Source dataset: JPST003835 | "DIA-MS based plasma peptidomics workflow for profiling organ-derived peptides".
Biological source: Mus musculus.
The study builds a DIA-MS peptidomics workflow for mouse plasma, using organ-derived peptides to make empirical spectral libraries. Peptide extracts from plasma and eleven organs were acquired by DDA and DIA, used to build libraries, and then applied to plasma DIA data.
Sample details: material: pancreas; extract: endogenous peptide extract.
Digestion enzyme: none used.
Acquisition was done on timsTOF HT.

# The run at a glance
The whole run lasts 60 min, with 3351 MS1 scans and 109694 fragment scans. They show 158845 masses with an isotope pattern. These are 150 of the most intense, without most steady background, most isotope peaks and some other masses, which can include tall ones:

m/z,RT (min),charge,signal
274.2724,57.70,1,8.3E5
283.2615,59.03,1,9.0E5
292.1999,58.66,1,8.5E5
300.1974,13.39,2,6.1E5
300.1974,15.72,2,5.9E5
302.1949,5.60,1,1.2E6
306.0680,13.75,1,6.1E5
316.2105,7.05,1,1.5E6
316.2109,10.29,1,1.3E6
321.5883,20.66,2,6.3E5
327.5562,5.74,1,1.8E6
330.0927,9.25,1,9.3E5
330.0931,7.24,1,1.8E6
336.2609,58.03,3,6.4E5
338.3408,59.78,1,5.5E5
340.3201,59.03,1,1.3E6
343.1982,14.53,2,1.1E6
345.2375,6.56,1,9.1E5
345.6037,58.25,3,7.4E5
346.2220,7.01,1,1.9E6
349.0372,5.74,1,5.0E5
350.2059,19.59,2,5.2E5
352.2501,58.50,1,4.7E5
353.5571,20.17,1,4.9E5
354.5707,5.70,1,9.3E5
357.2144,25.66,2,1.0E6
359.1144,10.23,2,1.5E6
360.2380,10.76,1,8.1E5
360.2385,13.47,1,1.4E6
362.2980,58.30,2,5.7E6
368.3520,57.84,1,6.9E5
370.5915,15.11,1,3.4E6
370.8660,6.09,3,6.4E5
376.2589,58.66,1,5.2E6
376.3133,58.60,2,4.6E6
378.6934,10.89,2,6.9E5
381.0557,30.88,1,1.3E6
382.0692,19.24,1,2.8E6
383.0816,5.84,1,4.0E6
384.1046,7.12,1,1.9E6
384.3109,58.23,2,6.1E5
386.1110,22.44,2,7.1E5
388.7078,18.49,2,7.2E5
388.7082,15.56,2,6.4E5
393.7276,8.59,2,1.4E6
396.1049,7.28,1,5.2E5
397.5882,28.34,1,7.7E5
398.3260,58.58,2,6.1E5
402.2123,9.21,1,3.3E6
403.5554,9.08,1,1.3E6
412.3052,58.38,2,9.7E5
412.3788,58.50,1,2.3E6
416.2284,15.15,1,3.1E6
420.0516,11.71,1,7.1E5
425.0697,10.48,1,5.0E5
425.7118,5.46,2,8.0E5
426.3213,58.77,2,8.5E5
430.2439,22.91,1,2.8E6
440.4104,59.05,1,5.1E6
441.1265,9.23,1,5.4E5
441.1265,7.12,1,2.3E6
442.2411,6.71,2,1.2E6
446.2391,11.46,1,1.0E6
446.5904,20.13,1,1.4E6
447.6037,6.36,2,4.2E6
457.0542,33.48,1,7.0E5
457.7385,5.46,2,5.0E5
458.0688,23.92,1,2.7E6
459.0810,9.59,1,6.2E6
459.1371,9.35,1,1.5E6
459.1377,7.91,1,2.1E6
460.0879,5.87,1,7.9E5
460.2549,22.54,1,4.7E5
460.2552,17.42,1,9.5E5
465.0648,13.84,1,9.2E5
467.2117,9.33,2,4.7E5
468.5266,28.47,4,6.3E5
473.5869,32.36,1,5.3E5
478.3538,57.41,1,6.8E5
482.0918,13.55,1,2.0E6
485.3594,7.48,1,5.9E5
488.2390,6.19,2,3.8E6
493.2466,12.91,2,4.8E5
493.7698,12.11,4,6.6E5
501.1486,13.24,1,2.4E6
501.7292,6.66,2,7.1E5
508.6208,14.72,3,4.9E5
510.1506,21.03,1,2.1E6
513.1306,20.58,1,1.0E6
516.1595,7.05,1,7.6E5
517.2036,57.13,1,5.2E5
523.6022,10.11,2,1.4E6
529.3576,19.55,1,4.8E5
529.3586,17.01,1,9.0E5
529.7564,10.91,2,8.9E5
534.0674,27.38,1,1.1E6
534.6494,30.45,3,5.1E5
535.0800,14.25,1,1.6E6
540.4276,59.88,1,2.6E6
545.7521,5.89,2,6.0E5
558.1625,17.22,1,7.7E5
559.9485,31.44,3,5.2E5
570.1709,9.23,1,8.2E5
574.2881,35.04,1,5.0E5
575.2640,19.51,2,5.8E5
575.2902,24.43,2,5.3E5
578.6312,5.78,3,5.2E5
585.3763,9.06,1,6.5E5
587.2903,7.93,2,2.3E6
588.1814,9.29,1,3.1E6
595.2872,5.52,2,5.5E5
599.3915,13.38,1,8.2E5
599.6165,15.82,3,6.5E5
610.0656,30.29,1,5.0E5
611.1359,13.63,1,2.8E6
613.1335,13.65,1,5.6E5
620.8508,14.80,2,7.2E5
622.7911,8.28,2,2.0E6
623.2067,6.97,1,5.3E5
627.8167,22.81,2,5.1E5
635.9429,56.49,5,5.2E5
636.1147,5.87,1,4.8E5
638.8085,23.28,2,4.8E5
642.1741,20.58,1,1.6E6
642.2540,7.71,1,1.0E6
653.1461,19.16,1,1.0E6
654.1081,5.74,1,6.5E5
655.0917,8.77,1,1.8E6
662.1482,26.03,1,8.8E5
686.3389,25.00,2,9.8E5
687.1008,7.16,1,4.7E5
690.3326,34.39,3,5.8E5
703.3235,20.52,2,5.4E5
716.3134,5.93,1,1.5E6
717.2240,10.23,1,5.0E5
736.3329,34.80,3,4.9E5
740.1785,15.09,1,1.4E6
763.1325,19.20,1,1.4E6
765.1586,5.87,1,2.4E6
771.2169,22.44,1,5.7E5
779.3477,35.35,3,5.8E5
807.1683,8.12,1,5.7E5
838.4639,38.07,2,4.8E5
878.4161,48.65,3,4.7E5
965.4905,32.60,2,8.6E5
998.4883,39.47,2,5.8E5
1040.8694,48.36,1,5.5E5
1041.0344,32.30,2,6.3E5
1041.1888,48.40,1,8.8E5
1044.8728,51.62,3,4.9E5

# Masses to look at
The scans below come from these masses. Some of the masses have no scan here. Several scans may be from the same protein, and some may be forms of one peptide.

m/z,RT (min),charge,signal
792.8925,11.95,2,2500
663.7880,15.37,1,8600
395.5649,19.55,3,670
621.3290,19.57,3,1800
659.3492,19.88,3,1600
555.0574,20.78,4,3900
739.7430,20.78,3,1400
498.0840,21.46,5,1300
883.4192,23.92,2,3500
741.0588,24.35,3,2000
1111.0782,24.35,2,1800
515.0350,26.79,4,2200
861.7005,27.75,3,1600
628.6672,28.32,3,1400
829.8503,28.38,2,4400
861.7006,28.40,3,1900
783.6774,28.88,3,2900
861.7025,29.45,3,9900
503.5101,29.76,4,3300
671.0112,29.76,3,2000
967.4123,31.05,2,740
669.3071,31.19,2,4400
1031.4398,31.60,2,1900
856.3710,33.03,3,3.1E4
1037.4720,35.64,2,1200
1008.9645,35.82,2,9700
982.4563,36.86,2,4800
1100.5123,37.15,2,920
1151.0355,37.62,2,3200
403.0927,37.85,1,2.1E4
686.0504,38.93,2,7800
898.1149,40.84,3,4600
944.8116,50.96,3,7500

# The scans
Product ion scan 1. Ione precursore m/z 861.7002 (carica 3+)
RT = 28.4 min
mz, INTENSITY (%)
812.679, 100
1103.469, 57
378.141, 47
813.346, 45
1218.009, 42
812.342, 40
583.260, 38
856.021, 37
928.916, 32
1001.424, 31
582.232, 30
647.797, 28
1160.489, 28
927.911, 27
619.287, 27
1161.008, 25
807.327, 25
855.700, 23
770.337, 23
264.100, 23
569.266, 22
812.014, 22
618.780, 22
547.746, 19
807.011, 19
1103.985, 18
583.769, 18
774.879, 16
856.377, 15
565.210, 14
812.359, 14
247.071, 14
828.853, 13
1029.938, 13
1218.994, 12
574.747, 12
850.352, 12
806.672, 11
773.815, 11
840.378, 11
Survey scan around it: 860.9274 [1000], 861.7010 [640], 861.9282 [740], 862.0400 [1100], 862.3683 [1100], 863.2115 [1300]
Peak labels: 264.10 y2, 378.14 y3, 582.23 y5, 773.82 y15^2, 547.75 b9^2, 583.26 b10^2, 618.78 b11^2, 927.91 b17^2, 1001.42 b18^2, 1029.94 b19^2, 1103.47 b20^2, 1160.49 b21^2, 247.07 y2-NH3, 565.21 y5-NH3, 574.75 b10-NH3^2, 855.70 precursor-H2O^3, 856.02 precursor-NH3^3
Likeliest peptide: SMMRQFQQGAAGNMKGMM[+15.9949]GFNNM
P(correct): 0.70
Other candidates: SMMRQFQQGAAGNM[+15.9949]KGMMGFNNM, 0.15; SMMRQFQQGAAGNMKGM[+15.9949]MGFNNM, 0.05
Localization is not certain.
From: Signal recognition particle subunit SRP54 (Srp54, P14576)

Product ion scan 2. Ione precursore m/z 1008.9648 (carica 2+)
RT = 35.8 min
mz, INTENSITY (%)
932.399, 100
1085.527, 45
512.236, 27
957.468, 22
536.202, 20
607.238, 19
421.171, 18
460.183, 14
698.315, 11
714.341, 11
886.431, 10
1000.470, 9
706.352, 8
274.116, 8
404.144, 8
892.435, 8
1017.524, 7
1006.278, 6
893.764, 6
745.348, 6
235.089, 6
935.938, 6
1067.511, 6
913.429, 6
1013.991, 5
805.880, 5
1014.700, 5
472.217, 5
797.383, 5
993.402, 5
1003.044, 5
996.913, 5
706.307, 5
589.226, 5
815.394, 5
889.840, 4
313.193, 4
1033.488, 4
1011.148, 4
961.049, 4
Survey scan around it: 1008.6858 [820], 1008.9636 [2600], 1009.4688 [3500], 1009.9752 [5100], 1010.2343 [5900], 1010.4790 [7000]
Peak labels: 235.09 y2, 421.17 y3, 536.20 y4, 607.24 y5, 706.31 y6, 932.40 y8, 714.34 b7, 815.39 b8, 886.43 b9, 957.47 b10, 1085.53 b11, 589.23 y5-H2O, 797.38 b8-H2O, 1067.51 b11-H2O, 460.18 ADWS internal, 472.22 VADW internal, 512.24 PEVAD internal, 698.32 PEVADW internal
Likeliest peptide: TAPAPEFTAAQPEVADWSE
P(correct): 0.99
From: Small ribosomal subunit protein uS2 (Rpsa, P14206)

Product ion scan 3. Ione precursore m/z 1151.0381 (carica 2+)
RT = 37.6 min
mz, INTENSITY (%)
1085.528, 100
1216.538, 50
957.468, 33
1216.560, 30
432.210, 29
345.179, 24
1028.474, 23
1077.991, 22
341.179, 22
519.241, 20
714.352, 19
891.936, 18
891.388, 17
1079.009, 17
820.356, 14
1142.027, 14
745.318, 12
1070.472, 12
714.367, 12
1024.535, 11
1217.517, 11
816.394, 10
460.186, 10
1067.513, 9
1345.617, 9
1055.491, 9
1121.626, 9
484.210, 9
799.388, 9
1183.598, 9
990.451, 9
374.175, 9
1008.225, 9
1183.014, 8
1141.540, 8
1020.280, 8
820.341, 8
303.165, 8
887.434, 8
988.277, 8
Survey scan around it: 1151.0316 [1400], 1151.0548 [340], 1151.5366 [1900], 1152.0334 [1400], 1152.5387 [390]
Against scan 2, the neutral mass is about 284.15 Da heavier. The peaks in common include that scan's b7, b10 and b11. Moved by the same mass: scan 2's y2 to 519.24 (y5 here), y4 to 820.34 (y7 here), y5 to 891.39 (y8 here), y6 to 990.45 (y9 here), y8 to 1216.54 (y11 here).
Peak labels: 303.17 y3, 432.21 y4, 519.24 y5, 820.34 y7, 891.39 y8, 990.45 y9, 1216.54 y11, 341.18 b4, 714.35 b7, 957.47 b10, 1085.53 b11, 1067.51 b11-H2O, 1142.03 precursor-H2O^2
Likeliest peptide: TAPAPEFTAAQPEVADWSEGVQ
P(correct): 0.90
From: Small ribosomal subunit protein uS2 (Rpsa, P14206)

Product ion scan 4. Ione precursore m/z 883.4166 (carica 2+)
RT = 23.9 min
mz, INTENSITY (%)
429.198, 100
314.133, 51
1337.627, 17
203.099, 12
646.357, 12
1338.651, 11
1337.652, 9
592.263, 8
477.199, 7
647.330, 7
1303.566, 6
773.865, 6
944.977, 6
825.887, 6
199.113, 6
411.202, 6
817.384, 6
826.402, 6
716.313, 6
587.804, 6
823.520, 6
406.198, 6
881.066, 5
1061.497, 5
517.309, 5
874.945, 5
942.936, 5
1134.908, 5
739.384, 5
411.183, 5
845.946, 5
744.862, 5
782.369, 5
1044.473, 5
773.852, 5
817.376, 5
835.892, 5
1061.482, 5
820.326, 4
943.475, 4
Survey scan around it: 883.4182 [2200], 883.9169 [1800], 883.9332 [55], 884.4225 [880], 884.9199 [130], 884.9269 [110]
Peak labels: 203.10 y2, 429.20 y4, 592.26 y5, 517.31 b4, 646.36 b5, 1061.50 b9, 1337.63 b11, 782.37 b13^2, 825.89 b14^2, 314.13 y3-H2O, 411.18 y4-H2O, 1044.47 b9-NH3, 773.85 b13-NH3^2, 817.38 b14-NH3^2, 477.20 YPES internal
Likeliest peptide: FQKLEENGDLYPESP
P(correct): 0.99
From: WD repeat-containing protein 41 (Wdr41, Q3UDP0)

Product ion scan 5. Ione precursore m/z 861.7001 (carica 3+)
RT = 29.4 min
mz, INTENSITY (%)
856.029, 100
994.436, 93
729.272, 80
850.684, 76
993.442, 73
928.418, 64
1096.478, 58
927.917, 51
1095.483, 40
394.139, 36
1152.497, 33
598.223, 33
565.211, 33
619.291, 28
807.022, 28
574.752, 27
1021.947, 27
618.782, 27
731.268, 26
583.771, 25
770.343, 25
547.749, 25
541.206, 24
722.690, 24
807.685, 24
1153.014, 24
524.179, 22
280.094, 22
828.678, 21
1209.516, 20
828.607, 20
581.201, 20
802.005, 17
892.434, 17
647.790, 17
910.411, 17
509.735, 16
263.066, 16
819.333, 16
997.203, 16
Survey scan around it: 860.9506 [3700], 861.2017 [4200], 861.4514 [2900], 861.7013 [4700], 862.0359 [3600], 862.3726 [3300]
Peak labels: 280.09 y2, 394.14 y3, 541.21 y4, 598.22 y5, 729.27 y6, 547.75 b9^2, 618.78 b11^2, 927.92 b17^2, 993.44 b18^2, 1021.95 b19^2, 1095.48 b20^2, 1152.50 b21^2, 1209.52 b22^2, 263.07 y2-NH3, 524.18 y4-NH3, 581.20 y5-NH3, 574.75 b10-NH3^2, 856.03 precursor-NH3^3, 928.42 b17^2 isotope
Likeliest peptide: SMMRQFQQGAAGNMKGMMGFNNM[+15.9949]
P(correct): 0.90
From: Signal recognition particle subunit SRP54 (Srp54, P14576)

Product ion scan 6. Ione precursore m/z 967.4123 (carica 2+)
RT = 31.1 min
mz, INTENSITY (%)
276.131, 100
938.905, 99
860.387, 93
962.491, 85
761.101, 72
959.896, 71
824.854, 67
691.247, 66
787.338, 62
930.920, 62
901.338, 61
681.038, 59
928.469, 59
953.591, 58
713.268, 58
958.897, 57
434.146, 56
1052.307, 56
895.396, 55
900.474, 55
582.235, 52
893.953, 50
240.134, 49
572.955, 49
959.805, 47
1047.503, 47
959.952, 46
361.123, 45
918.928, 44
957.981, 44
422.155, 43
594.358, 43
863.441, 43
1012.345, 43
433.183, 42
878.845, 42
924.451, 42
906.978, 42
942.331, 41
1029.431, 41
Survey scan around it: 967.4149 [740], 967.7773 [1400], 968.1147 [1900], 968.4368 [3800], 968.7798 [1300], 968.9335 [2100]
Peak labels: 582.24 y5, 713.27 y6, 901.34 y8, 1029.43 y9, 276.13 b2, 361.12 y3-NH3, 958.90 precursor-NH3^2
Likeliest peptide: FQQGAAGNMKGMMGFNNM
P(correct): 0.90
From: Signal recognition particle subunit SRP54 (Srp54, P14576)

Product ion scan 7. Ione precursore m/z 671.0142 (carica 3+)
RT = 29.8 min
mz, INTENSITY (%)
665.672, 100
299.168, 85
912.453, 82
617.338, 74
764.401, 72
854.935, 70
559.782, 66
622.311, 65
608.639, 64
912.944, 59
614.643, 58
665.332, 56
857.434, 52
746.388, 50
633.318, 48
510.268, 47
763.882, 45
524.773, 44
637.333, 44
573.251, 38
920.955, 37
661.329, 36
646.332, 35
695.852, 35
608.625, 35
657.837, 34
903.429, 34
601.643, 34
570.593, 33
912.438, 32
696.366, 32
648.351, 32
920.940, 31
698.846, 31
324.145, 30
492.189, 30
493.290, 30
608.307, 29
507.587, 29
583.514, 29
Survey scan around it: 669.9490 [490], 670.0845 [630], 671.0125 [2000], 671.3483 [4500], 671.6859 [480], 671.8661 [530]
Peak labels: 617.34 y5, 746.39 y6, 763.88 y13^2, 920.96 y15^2, 299.17 b3, 622.31 b5, 559.78 b10^2, 633.32 b11^2, 854.94 b14^2, 912.45 y15-NH3^2, 903.43 b15-NH3^2, 665.33 precursor-NH3^3, 665.67 precursor-NH3^3 isotope
Likeliest peptide: AVQWHPEKAAFEWKNLG
P(correct): 0.99
From: Gamma-glutamyl hydrolase (Ggh, Q9Z0L8)

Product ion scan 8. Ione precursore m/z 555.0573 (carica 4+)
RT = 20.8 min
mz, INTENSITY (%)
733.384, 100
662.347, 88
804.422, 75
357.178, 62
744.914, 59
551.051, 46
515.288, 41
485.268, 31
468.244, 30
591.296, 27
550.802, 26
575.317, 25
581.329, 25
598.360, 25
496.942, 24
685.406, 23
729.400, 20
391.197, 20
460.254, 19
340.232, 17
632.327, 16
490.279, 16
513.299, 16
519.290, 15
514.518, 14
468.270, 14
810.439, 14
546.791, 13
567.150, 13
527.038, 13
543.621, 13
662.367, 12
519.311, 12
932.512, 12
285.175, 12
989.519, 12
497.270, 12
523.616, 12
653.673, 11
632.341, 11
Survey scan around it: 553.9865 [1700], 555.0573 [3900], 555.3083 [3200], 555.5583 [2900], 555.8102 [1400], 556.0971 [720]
Peak labels: 575.32 y5, 662.35 y6, 733.38 y7, 804.42 y8, 932.51 y9, 515.29 y10^2, 550.80 y11^2, 632.34 y12^2, 744.91 y14^2, 496.94 y14^3, 810.44 y15^2, 485.27 b4, 598.36 b5, 729.40 b6, 519.29 b14^3, 468.24 b4-NH3, 581.33 b5-NH3, 357.18 INE internal, 460.25 PKYA internal, 685.41 PKYAPK internal
Likeliest peptide: KINELMPKYAPKAASARTDL
P(correct): 0.99
From: Mesencephalic astrocyte-derived neurotrophic factor (Manf, Q9CXI5)

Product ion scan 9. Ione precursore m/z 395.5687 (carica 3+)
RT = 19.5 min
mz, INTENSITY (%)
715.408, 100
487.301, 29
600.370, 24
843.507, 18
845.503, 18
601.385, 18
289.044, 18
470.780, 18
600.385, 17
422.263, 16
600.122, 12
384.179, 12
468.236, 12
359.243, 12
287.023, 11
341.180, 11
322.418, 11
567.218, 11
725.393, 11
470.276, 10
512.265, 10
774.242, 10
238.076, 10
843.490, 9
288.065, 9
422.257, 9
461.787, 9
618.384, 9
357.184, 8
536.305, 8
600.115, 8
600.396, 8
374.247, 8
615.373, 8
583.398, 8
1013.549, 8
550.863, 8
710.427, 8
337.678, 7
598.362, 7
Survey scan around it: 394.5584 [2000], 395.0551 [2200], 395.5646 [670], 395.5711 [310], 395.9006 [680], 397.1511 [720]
Peak labels: 359.24 y3, 487.30 y4, 600.39 y5, 715.41 y6, 843.51 y7, 422.26 y7^2, 470.78 y8^2, 536.31 y9^2, 470.28 b4, 341.18 b6-NH3^2
Likeliest peptide: IMPKDIQLAR
P(correct): 0.99
From: Histone H3.3 (H3-3a, P84244) (or a close relative)

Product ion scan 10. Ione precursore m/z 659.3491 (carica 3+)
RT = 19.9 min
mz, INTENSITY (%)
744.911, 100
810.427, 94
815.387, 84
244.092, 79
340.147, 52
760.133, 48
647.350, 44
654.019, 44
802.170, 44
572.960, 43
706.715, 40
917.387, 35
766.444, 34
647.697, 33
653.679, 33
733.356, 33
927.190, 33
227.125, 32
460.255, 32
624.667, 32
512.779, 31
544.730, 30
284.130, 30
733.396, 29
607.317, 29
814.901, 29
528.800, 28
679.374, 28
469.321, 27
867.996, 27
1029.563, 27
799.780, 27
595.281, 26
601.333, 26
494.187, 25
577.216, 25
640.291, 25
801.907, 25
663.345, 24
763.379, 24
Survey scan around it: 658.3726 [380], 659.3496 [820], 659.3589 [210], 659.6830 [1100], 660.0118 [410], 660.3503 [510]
Compared with scan 8, this peptide measures about 241.17 Da lighter. Recurring here: scan 8's y14^2 and y15^2. Moved by the same mass: scan 8's b4 to 244.09 (b2 here).
Peak labels: 1029.56 y10, 744.91 y14^2, 810.43 y15^2, 244.09 b2, 801.91 y15-NH3^2, 340.15 b3-NH3, 653.68 precursor-NH3^3, 460.26 PKYA internal
Likeliest peptide: NELMPKYAPKAASARTDL
P(correct): 0.90
From: Mesencephalic astrocyte-derived neurotrophic factor (Manf, Q9CXI5)

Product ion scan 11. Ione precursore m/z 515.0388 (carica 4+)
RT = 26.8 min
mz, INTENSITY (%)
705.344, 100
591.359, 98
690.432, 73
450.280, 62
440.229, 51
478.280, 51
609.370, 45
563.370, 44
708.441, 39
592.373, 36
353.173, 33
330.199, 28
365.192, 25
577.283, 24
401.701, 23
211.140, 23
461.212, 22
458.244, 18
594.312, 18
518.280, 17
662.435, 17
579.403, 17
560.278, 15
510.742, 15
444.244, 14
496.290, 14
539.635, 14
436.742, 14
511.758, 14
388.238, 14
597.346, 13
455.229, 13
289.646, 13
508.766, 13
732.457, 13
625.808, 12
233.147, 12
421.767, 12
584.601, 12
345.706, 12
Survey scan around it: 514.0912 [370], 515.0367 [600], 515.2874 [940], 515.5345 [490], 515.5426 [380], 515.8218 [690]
Peak labels: 233.15 y2, 330.20 y3, 625.81 y11^2, 496.29 b4, 609.37 b5, 708.44 b6, 289.65 y5-NH3^2, 508.77 y9-H2O^2, 365.19 b3-H2O, 478.28 b4-H2O, 591.36 b5-H2O, 690.43 b6-H2O, 577.28 PRADH internal, 705.34 PRADHQ internal
Likeliest peptide: EPRLLVVTDPRADHQPLT
P(correct): 0.90
From: Small ribosomal subunit protein uS2 (Rpsa, P14206)

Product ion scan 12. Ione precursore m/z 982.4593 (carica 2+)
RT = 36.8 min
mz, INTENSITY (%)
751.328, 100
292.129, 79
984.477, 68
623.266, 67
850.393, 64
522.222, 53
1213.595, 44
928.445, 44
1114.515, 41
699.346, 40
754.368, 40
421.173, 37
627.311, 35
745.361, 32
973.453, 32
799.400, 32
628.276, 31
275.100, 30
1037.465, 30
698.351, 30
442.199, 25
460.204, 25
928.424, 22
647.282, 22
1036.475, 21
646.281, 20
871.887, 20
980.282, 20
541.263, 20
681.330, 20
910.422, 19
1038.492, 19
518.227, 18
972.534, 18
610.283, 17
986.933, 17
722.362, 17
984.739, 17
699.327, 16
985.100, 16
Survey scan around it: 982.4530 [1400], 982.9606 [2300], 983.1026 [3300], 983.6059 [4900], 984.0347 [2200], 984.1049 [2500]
Peak labels: 292.13 y2, 421.17 y3, 522.22 y4, 623.27 y5, 751.33 y7, 850.39 y8, 1036.48 y9, 627.31 b7, 698.35 b8, 799.40 b9, 928.45 b10, 1114.52 b11, 1213.60 b12, 610.28 b7-NH3, 681.33 b8-NH3, 910.42 b10-H2O, 973.45 precursor-H2O^2, 518.23 TTEW internal
Likeliest peptide: SAAPTAQATEWVGATTEWS
P(correct): 0.99
From: Small ribosomal subunit protein uS2 (Rpsa, P14206)

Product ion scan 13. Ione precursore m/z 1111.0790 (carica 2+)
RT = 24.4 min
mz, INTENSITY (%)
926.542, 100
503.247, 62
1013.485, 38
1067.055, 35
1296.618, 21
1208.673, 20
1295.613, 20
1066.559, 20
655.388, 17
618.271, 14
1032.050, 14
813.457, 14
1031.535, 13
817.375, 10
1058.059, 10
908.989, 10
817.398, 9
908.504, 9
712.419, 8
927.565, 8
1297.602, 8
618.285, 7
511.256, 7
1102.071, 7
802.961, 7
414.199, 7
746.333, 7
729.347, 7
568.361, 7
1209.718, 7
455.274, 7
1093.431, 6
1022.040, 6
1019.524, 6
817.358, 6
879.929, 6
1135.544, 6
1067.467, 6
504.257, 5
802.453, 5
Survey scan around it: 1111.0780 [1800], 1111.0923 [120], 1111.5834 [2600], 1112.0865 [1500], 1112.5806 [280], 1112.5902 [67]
Peak labels: 503.25 y6, 618.27 y7, 746.33 y8, 817.38 y9, 1013.49 y11, 1295.61 y14, 455.27 b4, 568.36 b5, 655.39 b6, 712.42 b7, 813.46 b8, 926.54 b9, 1208.67 b12, 802.45 b16^2, 908.50 b18^2, 1066.56 b22^2, 1067.06 y22-NH3^2, 1022.04 b21-H2O^2, 1058.06 b22-NH3^2, 1102.07 precursor-H2O^2, 414.20 VAQD internal, 802.96 b16^2 isotope, 1296.62 y14 isotope
Likeliest peptide: AIRNISGTLPGQPVAQDPSGTAA
P(correct): 0.99
From: Mechanosensitive cation channel TMEM63A (Tmem63a, Q91YT8)

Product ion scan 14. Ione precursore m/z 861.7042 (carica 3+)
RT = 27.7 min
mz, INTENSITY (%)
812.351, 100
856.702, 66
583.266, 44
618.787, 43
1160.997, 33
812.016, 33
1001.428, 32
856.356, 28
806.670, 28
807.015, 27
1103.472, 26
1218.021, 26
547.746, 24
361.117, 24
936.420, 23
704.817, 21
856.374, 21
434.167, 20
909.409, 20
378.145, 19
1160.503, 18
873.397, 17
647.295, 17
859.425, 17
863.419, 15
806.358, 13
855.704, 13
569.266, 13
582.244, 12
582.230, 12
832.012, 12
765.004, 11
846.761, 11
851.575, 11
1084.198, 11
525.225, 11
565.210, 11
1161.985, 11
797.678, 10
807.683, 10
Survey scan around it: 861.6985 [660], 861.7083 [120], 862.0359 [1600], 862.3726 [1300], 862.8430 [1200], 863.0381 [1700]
Peak labels: 378.15 y3, 582.23 y5, 909.41 b7, 547.75 b9^2, 583.27 b10^2, 618.79 b11^2, 647.30 b12^2, 1001.43 b18^2, 1103.47 b20^2, 1160.50 b21^2, 361.12 y3-NH3, 565.21 y5-NH3, 855.70 precursor-H2O^3, 1161.00 b21^2 isotope
Likeliest peptide: SMMRQFQQGAAGNM[+15.9949]KGMMGFNNM
P(correct): 0.45
Other candidates: SMMRQFQQGAAGNMKGMM[+15.9949]GFNNM, 0.25; SMMRQFQQGAAGNMKGM[+15.9949]MGFNNM, 0.20
Localization is not certain.
From: Signal recognition particle subunit SRP54 (Srp54, P14576)

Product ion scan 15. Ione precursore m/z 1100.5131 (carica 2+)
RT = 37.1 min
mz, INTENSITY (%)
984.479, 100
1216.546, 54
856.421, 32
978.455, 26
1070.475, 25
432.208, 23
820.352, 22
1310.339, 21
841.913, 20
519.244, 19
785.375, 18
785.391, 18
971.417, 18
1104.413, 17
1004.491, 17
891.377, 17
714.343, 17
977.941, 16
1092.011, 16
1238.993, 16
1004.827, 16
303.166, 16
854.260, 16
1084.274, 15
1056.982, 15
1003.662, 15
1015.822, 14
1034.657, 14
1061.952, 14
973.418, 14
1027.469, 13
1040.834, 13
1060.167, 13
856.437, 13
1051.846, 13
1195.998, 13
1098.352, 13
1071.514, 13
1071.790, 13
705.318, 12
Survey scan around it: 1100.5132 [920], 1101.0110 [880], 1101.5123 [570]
Compared with scan 3, this peptide measures about 101.05 Da lighter. Shared peaks include that scan's y3, y4, y5, y7, y8 and y11. Moved by the same mass: that scan's b10 to 856.42 (b9 here), b11 to 984.48 (b10 here).
Peak labels: 303.17 y3, 432.21 y4, 519.24 y5, 705.32 y6, 820.35 y7, 891.38 y8, 1216.55 y11, 714.34 b7, 785.38 b8, 856.42 b9, 984.48 b10, 973.42 y9-NH3, 1092.01 precursor-NH3^2
Likeliest peptide: APAPEFTAAQPEVADWSEGVQ
P(correct): 0.99
From: Small ribosomal subunit protein uS2 (Rpsa, P14206)

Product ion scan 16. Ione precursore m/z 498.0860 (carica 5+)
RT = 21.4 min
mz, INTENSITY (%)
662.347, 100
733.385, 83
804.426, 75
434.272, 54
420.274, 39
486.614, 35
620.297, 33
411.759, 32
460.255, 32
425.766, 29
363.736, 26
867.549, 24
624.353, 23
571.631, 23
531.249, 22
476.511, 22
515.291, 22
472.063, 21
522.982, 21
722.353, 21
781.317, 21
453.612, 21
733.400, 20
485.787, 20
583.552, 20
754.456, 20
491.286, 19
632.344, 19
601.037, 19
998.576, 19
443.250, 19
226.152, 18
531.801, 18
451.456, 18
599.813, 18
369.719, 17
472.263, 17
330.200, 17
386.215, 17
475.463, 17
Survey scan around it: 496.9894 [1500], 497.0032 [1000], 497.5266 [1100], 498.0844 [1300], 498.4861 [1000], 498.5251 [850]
Relative to scan 8, this peptide measures about 269.19 Da heavier. Shared peaks include that scan's y6, y7, y8, y10^2 and y12^2. Moved by the same mass: scan 8's b4 to 754.46 (b6 here), b5 to 867.55 (b7 here), b6 to 998.58 (b8 here).
Peak labels: 662.35 y6, 733.39 y7, 804.43 y8, 515.29 y10^2, 632.34 y12^2, 754.46 b6, 867.55 b7, 434.27 b7^2, 998.58 b8, 486.61 b12^3, 425.77 b7-NH3^2, 491.29 b8-NH3^2, 386.22 ASAR internal, 460.26 PKYA internal
Likeliest peptide: IRKINELMPKYAPKAASARTDL
P(correct): 0.90
From: Mesencephalic astrocyte-derived neurotrophic factor (Manf, Q9CXI5)

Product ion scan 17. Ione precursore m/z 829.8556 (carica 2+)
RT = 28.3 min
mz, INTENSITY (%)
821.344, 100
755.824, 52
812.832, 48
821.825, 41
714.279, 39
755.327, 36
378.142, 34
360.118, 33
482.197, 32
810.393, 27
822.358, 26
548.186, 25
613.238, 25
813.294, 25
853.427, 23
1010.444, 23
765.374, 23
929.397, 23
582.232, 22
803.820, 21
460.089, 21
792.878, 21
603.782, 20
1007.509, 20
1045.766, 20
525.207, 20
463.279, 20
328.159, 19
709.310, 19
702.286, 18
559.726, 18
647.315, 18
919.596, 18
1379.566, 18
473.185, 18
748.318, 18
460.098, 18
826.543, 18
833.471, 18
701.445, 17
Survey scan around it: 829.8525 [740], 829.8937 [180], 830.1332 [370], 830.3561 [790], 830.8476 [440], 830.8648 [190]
Peak labels: 378.14 y3, 525.21 y4, 582.23 y5, 328.16 b4, 755.33 b15^2, 482.20 b6-NH3, 613.24 b7-NH3, 929.40 b10-NH3, 821.34 precursor-NH3^2, 755.82 b15^2 isotope
Likeliest peptide: QGAAGNMKGMMGFNNM
P(correct): 0.90
From: Signal recognition particle subunit SRP54 (Srp54, P14576)

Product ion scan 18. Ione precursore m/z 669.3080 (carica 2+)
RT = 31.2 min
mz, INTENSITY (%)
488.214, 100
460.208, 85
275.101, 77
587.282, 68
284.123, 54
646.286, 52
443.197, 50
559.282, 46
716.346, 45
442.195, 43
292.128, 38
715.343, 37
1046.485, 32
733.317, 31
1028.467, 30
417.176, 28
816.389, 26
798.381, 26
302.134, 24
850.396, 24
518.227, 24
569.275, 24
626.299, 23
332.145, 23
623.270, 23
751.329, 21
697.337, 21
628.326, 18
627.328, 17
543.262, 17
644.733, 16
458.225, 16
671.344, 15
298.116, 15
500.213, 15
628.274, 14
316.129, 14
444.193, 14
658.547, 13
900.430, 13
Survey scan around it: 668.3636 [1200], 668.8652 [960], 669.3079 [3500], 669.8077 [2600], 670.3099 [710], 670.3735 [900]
Against scan 12, the neutral mass is about 626.30 Da lighter. The peaks in common include that scan's y2, y5, y7 and y8. Moved by the same mass: scan 12's b10 to 302.13 (b3 here), b11 to 488.21 (b4 here), b12 to 587.28 (b5 here).
Peak labels: 292.13 y2, 623.27 y5, 751.33 y7, 850.40 y8, 302.13 b3, 488.21 b4, 587.28 b5, 715.34 b7, 816.39 b8, 1046.49 b10, 733.32 y7-H2O, 284.12 b3-H2O, 569.28 b5-H2O, 626.30 b6-H2O, 697.34 b7-H2O, 798.38 b8-H2O, 1028.47 b10-H2O, 316.13 EW internal, 332.15 TTE internal, 417.18 TEW internal, 518.23 TTEW internal
Likeliest peptide: ATEWVGATTEWS
P(correct): 0.99
From: Small ribosomal subunit protein uS2 (Rpsa, P14206)

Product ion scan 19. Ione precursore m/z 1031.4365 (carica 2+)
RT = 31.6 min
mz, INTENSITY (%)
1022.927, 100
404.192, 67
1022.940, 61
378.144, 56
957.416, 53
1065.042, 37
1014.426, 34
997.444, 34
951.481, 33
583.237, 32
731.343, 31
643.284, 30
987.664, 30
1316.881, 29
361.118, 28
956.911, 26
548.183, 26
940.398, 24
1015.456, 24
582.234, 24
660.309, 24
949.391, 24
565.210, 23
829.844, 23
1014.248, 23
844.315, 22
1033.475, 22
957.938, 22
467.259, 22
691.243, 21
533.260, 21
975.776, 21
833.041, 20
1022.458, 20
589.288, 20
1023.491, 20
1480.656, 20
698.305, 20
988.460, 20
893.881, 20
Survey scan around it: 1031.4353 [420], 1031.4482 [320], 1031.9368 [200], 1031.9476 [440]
Relative to scan 17, this peptide measures about 403.16 Da heavier. Recurring here: that scan's y3 and y5. Moved by the same mass, divided by the ion's charge: that scan's b15^2 to 956.91 (b18^2 here).
Peak labels: 378.14 y3, 582.23 y5, 844.32 y7, 829.84 y16^2, 893.88 y17^2, 404.19 b3, 660.31 b6, 731.34 b7, 1480.66 b14, 956.91 b18^2, 361.12 y3-NH3, 565.21 y5-NH3, 643.28 b6-NH3, 1015.46 b10-H2O, 1022.93 precursor-NH3^2, 957.42 b18^2 isotope
Likeliest peptide: QFQQGAAGNMKGMMGFNNM
P(correct): 0.90
From: Signal recognition particle subunit SRP54 (Srp54, P14576)

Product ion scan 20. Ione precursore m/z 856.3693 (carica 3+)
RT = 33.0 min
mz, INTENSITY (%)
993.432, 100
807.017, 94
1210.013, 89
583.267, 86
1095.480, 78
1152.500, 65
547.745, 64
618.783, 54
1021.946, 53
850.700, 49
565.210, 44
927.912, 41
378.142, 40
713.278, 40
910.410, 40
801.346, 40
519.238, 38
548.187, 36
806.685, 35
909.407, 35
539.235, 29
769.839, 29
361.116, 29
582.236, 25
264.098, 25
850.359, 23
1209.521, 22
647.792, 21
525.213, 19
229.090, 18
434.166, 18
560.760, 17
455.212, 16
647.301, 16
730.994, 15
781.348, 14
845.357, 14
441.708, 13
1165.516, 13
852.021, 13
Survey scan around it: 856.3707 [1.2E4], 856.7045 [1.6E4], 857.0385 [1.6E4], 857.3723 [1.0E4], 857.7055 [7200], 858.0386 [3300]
Against scan 5, this peptide measures about 15.99 Da lighter. The peaks in common include that scan's b9^2, b11^2, b17^2, b18^2, b19^2, b20^2, b21^2 and b22^2. Shifted by that mass: scan 5's y2 to 264.10, y3 to 378.14, y4 to 525.21, y5 to 582.24, y6 to 713.28.
Peak labels: 264.10 y2, 378.14 y3, 525.21 y4, 582.24 y5, 713.28 y6, 781.35 b6, 909.41 b7, 455.21 b7^2, 519.24 b8^2, 547.75 b9^2, 1165.52 b10, 583.27 b10^2, 618.78 b11^2, 647.30 b12^2, 769.84 b14^2, 927.91 b17^2, 993.43 b18^2, 1021.95 b19^2, 1095.48 b20^2, 1152.50 b21^2, 1209.52 b22^2, 361.12 y3-NH3, 565.21 y5-NH3, 539.24 b9-NH3^2, 850.36 precursor-H2O^3, 850.70 precursor-NH3^3, 910.41 b7 isotope
Likeliest peptide: SMMRQFQQGAAGNMKGMMGFNNM
P(correct): 0.99
From: Signal recognition particle subunit SRP54 (Srp54, P14576)

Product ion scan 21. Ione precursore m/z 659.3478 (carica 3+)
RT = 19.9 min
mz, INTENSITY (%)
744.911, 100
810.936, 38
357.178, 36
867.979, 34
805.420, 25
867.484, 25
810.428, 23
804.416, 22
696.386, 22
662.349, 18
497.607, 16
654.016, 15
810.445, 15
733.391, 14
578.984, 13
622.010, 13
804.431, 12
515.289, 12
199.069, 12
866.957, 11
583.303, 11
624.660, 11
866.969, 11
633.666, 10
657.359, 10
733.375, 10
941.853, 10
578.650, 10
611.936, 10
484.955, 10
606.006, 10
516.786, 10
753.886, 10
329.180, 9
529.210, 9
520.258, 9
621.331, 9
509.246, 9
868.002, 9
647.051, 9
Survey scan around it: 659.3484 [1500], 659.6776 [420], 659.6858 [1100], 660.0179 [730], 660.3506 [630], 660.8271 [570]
Against scan 8, this peptide measures about 241.18 Da lighter. Recurring here: scan 8's y6, y7, y8, y10^2, y14^2 and y15^2. Shifted by that mass: scan 8's b5 to 357.18 (b3 here).
Peak labels: 662.35 y6, 733.39 y7, 804.42 y8, 515.29 y10^2, 696.39 y13^2, 744.91 y14^2, 810.43 y15^2, 866.97 y16^2, 621.33 y17^3, 357.18 b3, 329.18 a3, 520.26 MPKY internal, 810.94 y15^2 isotope
Likeliest peptide: NELMPKYAPKAASARTDL
P(correct): 0.90
From: Mesencephalic astrocyte-derived neurotrophic factor (Manf, Q9CXI5)

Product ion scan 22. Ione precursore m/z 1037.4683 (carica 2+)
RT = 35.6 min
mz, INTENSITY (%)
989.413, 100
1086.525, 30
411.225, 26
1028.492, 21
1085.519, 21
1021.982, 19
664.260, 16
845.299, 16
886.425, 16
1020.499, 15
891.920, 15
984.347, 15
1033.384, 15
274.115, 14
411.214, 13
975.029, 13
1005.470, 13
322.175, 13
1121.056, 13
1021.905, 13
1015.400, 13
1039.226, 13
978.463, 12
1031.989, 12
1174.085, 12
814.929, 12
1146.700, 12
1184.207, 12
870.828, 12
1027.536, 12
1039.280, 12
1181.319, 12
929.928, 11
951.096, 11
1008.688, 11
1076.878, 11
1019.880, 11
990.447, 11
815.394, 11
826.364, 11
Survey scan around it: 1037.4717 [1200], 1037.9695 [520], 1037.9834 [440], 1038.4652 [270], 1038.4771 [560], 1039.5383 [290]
Against scan 2, this peptide measures about 57.01 Da heavier. The peaks in common include scan 2's b8, b9 and b11. Shifted by that mass: that scan's y5 to 664.26 (y6 here), y8 to 989.41 (y9 here).
Peak labels: 664.26 y6, 989.41 y9, 815.39 b8, 886.43 b9, 1085.52 b11
Likeliest peptide: TAPAPEFTAAQPEVADWSEG
P(correct): 0.60
From: Small ribosomal subunit protein uS2 (Rpsa, P14206), if the peptide is right

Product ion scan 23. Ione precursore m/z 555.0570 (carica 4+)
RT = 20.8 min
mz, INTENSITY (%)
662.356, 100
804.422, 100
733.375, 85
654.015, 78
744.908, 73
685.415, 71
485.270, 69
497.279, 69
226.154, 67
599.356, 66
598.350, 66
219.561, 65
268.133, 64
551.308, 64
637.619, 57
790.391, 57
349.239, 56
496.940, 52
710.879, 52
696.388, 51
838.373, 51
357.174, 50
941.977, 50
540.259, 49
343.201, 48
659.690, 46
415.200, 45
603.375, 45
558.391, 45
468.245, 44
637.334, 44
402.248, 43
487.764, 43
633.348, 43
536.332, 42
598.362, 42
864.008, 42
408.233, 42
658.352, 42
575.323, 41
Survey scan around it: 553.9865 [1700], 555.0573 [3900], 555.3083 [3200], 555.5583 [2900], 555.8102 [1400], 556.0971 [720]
Same precursor as scan 8 and at about the same time. The peaks in common include that scan's b4, b5, y5, y6, y7, y8, y14^2 and y14^3.
Peak labels: 575.32 y5, 662.36 y6, 733.38 y7, 804.42 y8, 696.39 y13^2, 744.91 y14^2, 496.94 y14^3, 485.27 b4, 598.35 b5, 468.25 b4-NH3, 357.17 INE internal, 497.28 y14^3 isotope
Likeliest peptide: KINELMPKYAPKAASARTDL
P(correct): 0.90
From: Mesencephalic astrocyte-derived neurotrophic factor (Manf, Q9CXI5)

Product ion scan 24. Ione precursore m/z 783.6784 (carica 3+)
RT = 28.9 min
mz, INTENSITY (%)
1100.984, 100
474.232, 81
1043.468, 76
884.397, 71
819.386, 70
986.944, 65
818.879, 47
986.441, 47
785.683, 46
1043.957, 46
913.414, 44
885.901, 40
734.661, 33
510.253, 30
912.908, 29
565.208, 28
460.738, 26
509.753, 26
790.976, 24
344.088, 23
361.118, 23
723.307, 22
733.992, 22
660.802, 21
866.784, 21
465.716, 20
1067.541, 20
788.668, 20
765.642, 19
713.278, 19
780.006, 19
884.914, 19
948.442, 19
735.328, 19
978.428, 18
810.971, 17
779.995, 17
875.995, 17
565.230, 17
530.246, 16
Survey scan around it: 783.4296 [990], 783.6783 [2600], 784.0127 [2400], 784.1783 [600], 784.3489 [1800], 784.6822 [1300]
Relative to scan 20, this peptide measures about 218.07 Da lighter. Recurring here: that scan's y6. Moved by the same mass, divided by the ion's charge: scan 20's b10^2 to 474.23 (b8^2 here), b11^2 to 509.75 (b9^2 here), b14^2 to 660.80 (b12^2 here), b17^2 to 818.88 (b15^2 here), b18^2 to 884.40 (b16^2 here).
Peak labels: 713.28 y6, 819.39 b6, 474.23 b8^2, 509.75 b9^2, 660.80 b12^2, 818.88 b15^2, 884.40 b16^2, 912.91 b17^2, 986.44 b18^2, 1043.47 b19^2, 361.12 y3-NH3, 565.21 y5-NH3, 1100.98 y20-NH3^2, 465.72 b8-NH3^2, 510.25 b9^2 isotope, 913.41 b17^2 isotope, 986.94 b18^2 isotope
Likeliest peptide: MRQFQQGAAGNMKGMMGFNNM
P(correct): 0.90
From: Signal recognition particle subunit SRP54 (Srp54, P14576)

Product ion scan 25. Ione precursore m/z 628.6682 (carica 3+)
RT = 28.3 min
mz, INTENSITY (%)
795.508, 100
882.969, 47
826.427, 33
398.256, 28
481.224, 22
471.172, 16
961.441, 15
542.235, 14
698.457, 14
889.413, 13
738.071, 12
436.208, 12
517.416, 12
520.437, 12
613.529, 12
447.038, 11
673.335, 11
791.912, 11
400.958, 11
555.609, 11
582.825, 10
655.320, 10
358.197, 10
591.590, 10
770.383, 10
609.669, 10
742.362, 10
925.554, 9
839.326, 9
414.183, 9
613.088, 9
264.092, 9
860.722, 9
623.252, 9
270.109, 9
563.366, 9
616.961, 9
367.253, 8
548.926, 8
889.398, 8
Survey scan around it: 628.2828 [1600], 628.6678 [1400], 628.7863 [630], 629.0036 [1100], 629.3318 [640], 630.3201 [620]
Peak labels: 698.46 y6, 795.51 y7, 398.26 y7^2, 673.34 b6, 889.40 b8, 826.43 b15^2, 882.97 b16^2, 791.91 y15-NH3^2, 542.24 b5-H2O, 655.32 b6-H2O, 742.36 b7-H2O, 436.21 b8-H2O^2, 563.37 PPRVL internal
Likeliest peptide: FHSTSISEAEPPRVLIT
P(correct): 0.90
From: L-threonine 3-dehydrogenase, mitochondrial (Tdh, Q8K3F7)

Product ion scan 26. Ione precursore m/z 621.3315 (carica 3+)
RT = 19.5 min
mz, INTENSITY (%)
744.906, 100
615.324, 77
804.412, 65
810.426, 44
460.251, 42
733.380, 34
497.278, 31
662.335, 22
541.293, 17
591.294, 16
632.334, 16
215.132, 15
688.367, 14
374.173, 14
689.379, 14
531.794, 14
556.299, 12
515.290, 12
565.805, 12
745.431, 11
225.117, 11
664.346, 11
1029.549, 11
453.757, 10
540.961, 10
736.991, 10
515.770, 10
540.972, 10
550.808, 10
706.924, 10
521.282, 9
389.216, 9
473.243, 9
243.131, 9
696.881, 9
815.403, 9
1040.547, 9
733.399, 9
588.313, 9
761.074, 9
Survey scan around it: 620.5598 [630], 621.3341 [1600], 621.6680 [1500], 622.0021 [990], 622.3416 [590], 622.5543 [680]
Compared with scan 21, the neutral mass is about 114.05 Da lighter. Recurring here: that scan's y6, y7, y8, y10^2, y14^2 and y15^2. Shifted by that mass: that scan's b3 to 243.13 (b2 here).
Peak labels: 662.34 y6, 733.38 y7, 804.41 y8, 1029.55 y10, 515.29 y10^2, 550.81 y11^2, 632.33 y12^2, 744.91 y14^2, 810.43 y15^2, 243.13 b2, 374.17 b3, 815.40 b7-H2O, 1040.55 b9-H2O, 521.28 b9-NH3^2, 556.30 b10-H2O^2, 615.32 precursor-H2O^3, 389.22 PKY internal, 460.25 PKYA internal
Likeliest peptide: ELMPKYAPKAASARTDL
P(correct): 0.99
From: Mesencephalic astrocyte-derived neurotrophic factor (Manf, Q9CXI5)

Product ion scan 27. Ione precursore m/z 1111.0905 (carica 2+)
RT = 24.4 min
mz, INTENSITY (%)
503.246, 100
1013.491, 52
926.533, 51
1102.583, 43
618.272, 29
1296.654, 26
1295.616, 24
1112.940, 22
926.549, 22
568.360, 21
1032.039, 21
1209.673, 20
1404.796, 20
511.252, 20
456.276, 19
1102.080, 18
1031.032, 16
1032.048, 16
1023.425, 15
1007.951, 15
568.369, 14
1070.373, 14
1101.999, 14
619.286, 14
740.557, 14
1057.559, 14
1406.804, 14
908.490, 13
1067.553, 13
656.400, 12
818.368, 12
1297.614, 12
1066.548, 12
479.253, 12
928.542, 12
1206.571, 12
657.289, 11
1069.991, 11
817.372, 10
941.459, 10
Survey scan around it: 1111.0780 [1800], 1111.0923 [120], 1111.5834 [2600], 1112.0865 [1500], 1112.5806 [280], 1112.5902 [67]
Same precursor as scan 13 and at about the same time. Recurring here: scan 13's b9, b18^2, b22^2, y6, y7, y9, y11 and y14.
Peak labels: 503.25 y6, 618.27 y7, 817.37 y9, 1013.49 y11, 1295.62 y14, 568.36 b5, 926.55 b9, 1404.80 b14, 908.49 b18^2, 1031.03 b21^2, 1066.55 b22^2, 1057.56 b22-H2O^2, 1102.08 precursor-H2O^2, 1102.58 precursor-NH3^2, 511.25 PVAQD internal
Likeliest peptide: AIRNISGTLPGQPVAQDPSGTAA
P(correct): 0.90
From: Mechanosensitive cation channel TMEM63A (Tmem63a, Q91YT8)

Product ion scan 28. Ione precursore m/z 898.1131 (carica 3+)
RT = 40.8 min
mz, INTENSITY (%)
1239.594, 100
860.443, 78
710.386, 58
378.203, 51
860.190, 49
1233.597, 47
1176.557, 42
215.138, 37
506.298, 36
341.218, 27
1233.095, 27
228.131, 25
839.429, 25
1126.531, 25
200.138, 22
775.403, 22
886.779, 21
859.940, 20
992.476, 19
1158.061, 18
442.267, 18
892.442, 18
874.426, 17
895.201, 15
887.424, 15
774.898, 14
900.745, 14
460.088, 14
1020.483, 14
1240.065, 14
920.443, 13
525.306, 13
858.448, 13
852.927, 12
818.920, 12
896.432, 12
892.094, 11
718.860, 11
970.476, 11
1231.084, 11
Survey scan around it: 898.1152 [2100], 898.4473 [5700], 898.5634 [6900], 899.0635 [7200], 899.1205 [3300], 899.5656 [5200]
Peak labels: 215.14 y2, 378.20 y3, 506.30 y4, 710.39 y6, 839.43 y7, 970.48 y8, 1176.56 y21^2, 1233.10 y22^2, 228.13 b2, 341.22 b3, 442.27 b4, 774.90 b14^2, 1020.48 b19^2, 1158.06 b21^2, 1239.59 b22^2, 1126.53 y10-H2O, 525.31 b5-H2O, 852.93 b16-H2O^2, 1231.08 b22-NH3^2, 200.14 a2, 892.44 precursor-NH3^3, 775.40 b14^2 isotope, 1233.60 y22^2 isotope
Likeliest peptide: NILTTNTDGKTEFISSMEGFKYPV
P(correct): 0.90
From: Gamma-glutamyl hydrolase (Ggh, Q9Z0L8)

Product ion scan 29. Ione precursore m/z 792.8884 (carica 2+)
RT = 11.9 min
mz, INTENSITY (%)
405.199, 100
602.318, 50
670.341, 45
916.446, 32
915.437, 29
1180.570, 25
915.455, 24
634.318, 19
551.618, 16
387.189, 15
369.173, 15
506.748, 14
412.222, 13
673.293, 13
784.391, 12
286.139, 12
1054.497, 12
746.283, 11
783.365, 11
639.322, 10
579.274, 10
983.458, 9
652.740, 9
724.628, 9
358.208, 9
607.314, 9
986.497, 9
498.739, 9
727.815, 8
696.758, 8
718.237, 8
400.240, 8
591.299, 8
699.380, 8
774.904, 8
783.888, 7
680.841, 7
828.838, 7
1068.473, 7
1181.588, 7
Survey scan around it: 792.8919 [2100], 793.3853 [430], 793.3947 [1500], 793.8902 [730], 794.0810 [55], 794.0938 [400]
Peak labels: 405.20 y4, 670.34 y7, 983.46 y10, 1054.50 y11, 602.32 b6, 699.38 b7, 915.44 b9, 506.75 b10^2, 1180.57 b12, 639.32 b13^2, 387.19 y4-H2O, 412.22 b4-H2O, 680.84 b14-H2O^2, 783.89 precursor-H2O^2, 784.39 precursor-NH3^2, 286.14 PTS internal, 579.27 PTDPPA internal, 916.45 b9 isotope
Likeliest peptide: KETATAPTDPPAPTST
P(correct): 0.90
From: ATP-dependent Clp protease proteolytic subunit, mitochondrial (Clpp, O88696)

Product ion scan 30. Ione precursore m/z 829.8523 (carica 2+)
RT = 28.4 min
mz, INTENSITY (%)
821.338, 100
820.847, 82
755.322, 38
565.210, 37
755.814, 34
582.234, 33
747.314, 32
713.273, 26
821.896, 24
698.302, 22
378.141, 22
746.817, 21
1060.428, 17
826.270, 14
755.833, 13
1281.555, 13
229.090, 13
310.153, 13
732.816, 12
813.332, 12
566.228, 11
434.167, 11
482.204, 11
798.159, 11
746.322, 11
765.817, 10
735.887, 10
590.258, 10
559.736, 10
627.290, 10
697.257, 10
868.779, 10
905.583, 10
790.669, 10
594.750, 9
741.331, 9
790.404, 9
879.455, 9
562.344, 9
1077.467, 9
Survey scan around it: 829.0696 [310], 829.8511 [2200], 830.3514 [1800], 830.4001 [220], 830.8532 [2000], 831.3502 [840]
The same precursor as scan 17 and at about the same time. The peaks in common include that scan's b15^2, y3 and y5.
Peak labels: 378.14 y3, 582.23 y5, 713.27 y6, 765.82 y15^2, 1077.47 b11, 1281.56 b13, 698.30 b14^2, 755.32 b15^2, 565.21 y5-NH3, 310.15 b4-H2O, 482.20 b6-NH3, 741.33 b8-NH3, 1060.43 b11-NH3, 746.32 b15-H2O^2, 746.82 b15-NH3^2, 820.85 precursor-H2O^2, 821.34 precursor-NH3^2, 747.31 b15-NH3^2 isotope
Likeliest peptide: QGAAGNMKGMMGFNNM
P(correct): 0.90
From: Signal recognition particle subunit SRP54 (Srp54, P14576)

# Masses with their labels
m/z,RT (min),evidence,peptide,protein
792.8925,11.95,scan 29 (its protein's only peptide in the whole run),KETATAPTDPPAPTST,Clpp (rests on one peptide)
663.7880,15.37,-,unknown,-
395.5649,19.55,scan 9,IMPKDIQLAR,H3-3a (or a close relative)
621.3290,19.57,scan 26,ELMPKYAPKAASARTDL,Manf
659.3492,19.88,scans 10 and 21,NELMPKYAPKAASARTDL,Manf
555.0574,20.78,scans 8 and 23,KINELMPKYAPKAASARTDL,Manf
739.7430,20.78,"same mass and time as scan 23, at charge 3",KINELMPKYAPKAASARTDL,Manf
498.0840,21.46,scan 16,IRKINELMPKYAPKAASARTDL,Manf
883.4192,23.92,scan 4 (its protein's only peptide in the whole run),FQKLEENGDLYPESP,Wdr41 (rests on one peptide)
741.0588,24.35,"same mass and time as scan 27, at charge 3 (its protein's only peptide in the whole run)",AIRNISGTLPGQPVAQDPSGTAA,Tmem63a (rests on one peptide)
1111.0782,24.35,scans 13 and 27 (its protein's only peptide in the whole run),AIRNISGTLPGQPVAQDPSGTAA,Tmem63a (rests on one peptide)
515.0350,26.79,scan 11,EPRLLVVTDPRADHQPLT,Rpsa
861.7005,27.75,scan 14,SMMRQFQQGAAGNM[+15.9949]KGMMGFNNM (site uncertain),Srp54
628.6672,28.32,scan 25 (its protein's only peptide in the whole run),FHSTSISEAEPPRVLIT,Tdh (rests on one peptide)
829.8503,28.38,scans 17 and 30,QGAAGNMKGMMGFNNM,Srp54
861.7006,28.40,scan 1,SMMRQFQQGAAGNMKGMM[+15.9949]GFNNM (site uncertain),Srp54
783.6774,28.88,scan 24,MRQFQQGAAGNMKGMMGFNNM,Srp54
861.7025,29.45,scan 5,SMMRQFQQGAAGNMKGMMGFNNM[+15.9949],Srp54
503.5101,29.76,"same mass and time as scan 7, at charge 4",AVQWHPEKAAFEWKNLG,Ggh
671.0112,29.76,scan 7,AVQWHPEKAAFEWKNLG,Ggh
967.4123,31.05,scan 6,FQQGAAGNMKGMMGFNNM,Srp54
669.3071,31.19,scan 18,ATEWVGATTEWS,Rpsa
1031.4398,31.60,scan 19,QFQQGAAGNMKGMMGFNNM,Srp54
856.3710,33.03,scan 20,SMMRQFQQGAAGNMKGMMGFNNM,Srp54
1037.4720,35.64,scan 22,TAPAPEFTAAQPEVADWSEG (uncertain),"Rpsa, if the peptide is right"
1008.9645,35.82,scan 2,TAPAPEFTAAQPEVADWSE,Rpsa
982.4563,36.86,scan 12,SAAPTAQATEWVGATTEWS,Rpsa
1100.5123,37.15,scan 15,APAPEFTAAQPEVADWSEGVQ,Rpsa
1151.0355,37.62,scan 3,TAPAPEFTAAQPEVADWSEGVQ,Rpsa
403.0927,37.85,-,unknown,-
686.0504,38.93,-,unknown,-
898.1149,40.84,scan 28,NILTTNTDGKTEFISSMEGFKYPV,Ggh
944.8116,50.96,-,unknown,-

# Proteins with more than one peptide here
- Scans 1, 5, 6, 14, 17, 19, 20, 24 and 30: 5 peptides of Signal recognition particle subunit SRP54 (Srp54, P14576). These scans cover residues 482-504 of its 504 residues.
- Scans 2, 3, 11, 12, 15 and 18: 6 peptides of Small ribosomal subunit protein uS2 (Rpsa, P14206). These scans cover residues 118-135, 232-253 and 277-295 of its 295 residues. Scan 22 may belong here too.
- Scans 7 and 28: 2 peptides of Gamma-glutamyl hydrolase (Ggh, Q9Z0L8). These scans cover residues 214-237 and 239-255 of its 317 residues.
- Scans 8, 10, 16, 21, 23 and 26: 4 peptides of Mesencephalic astrocyte-derived neurotrophic factor (Manf, Q9CXI5). These scans cover residues 158-179 of its 179 residues.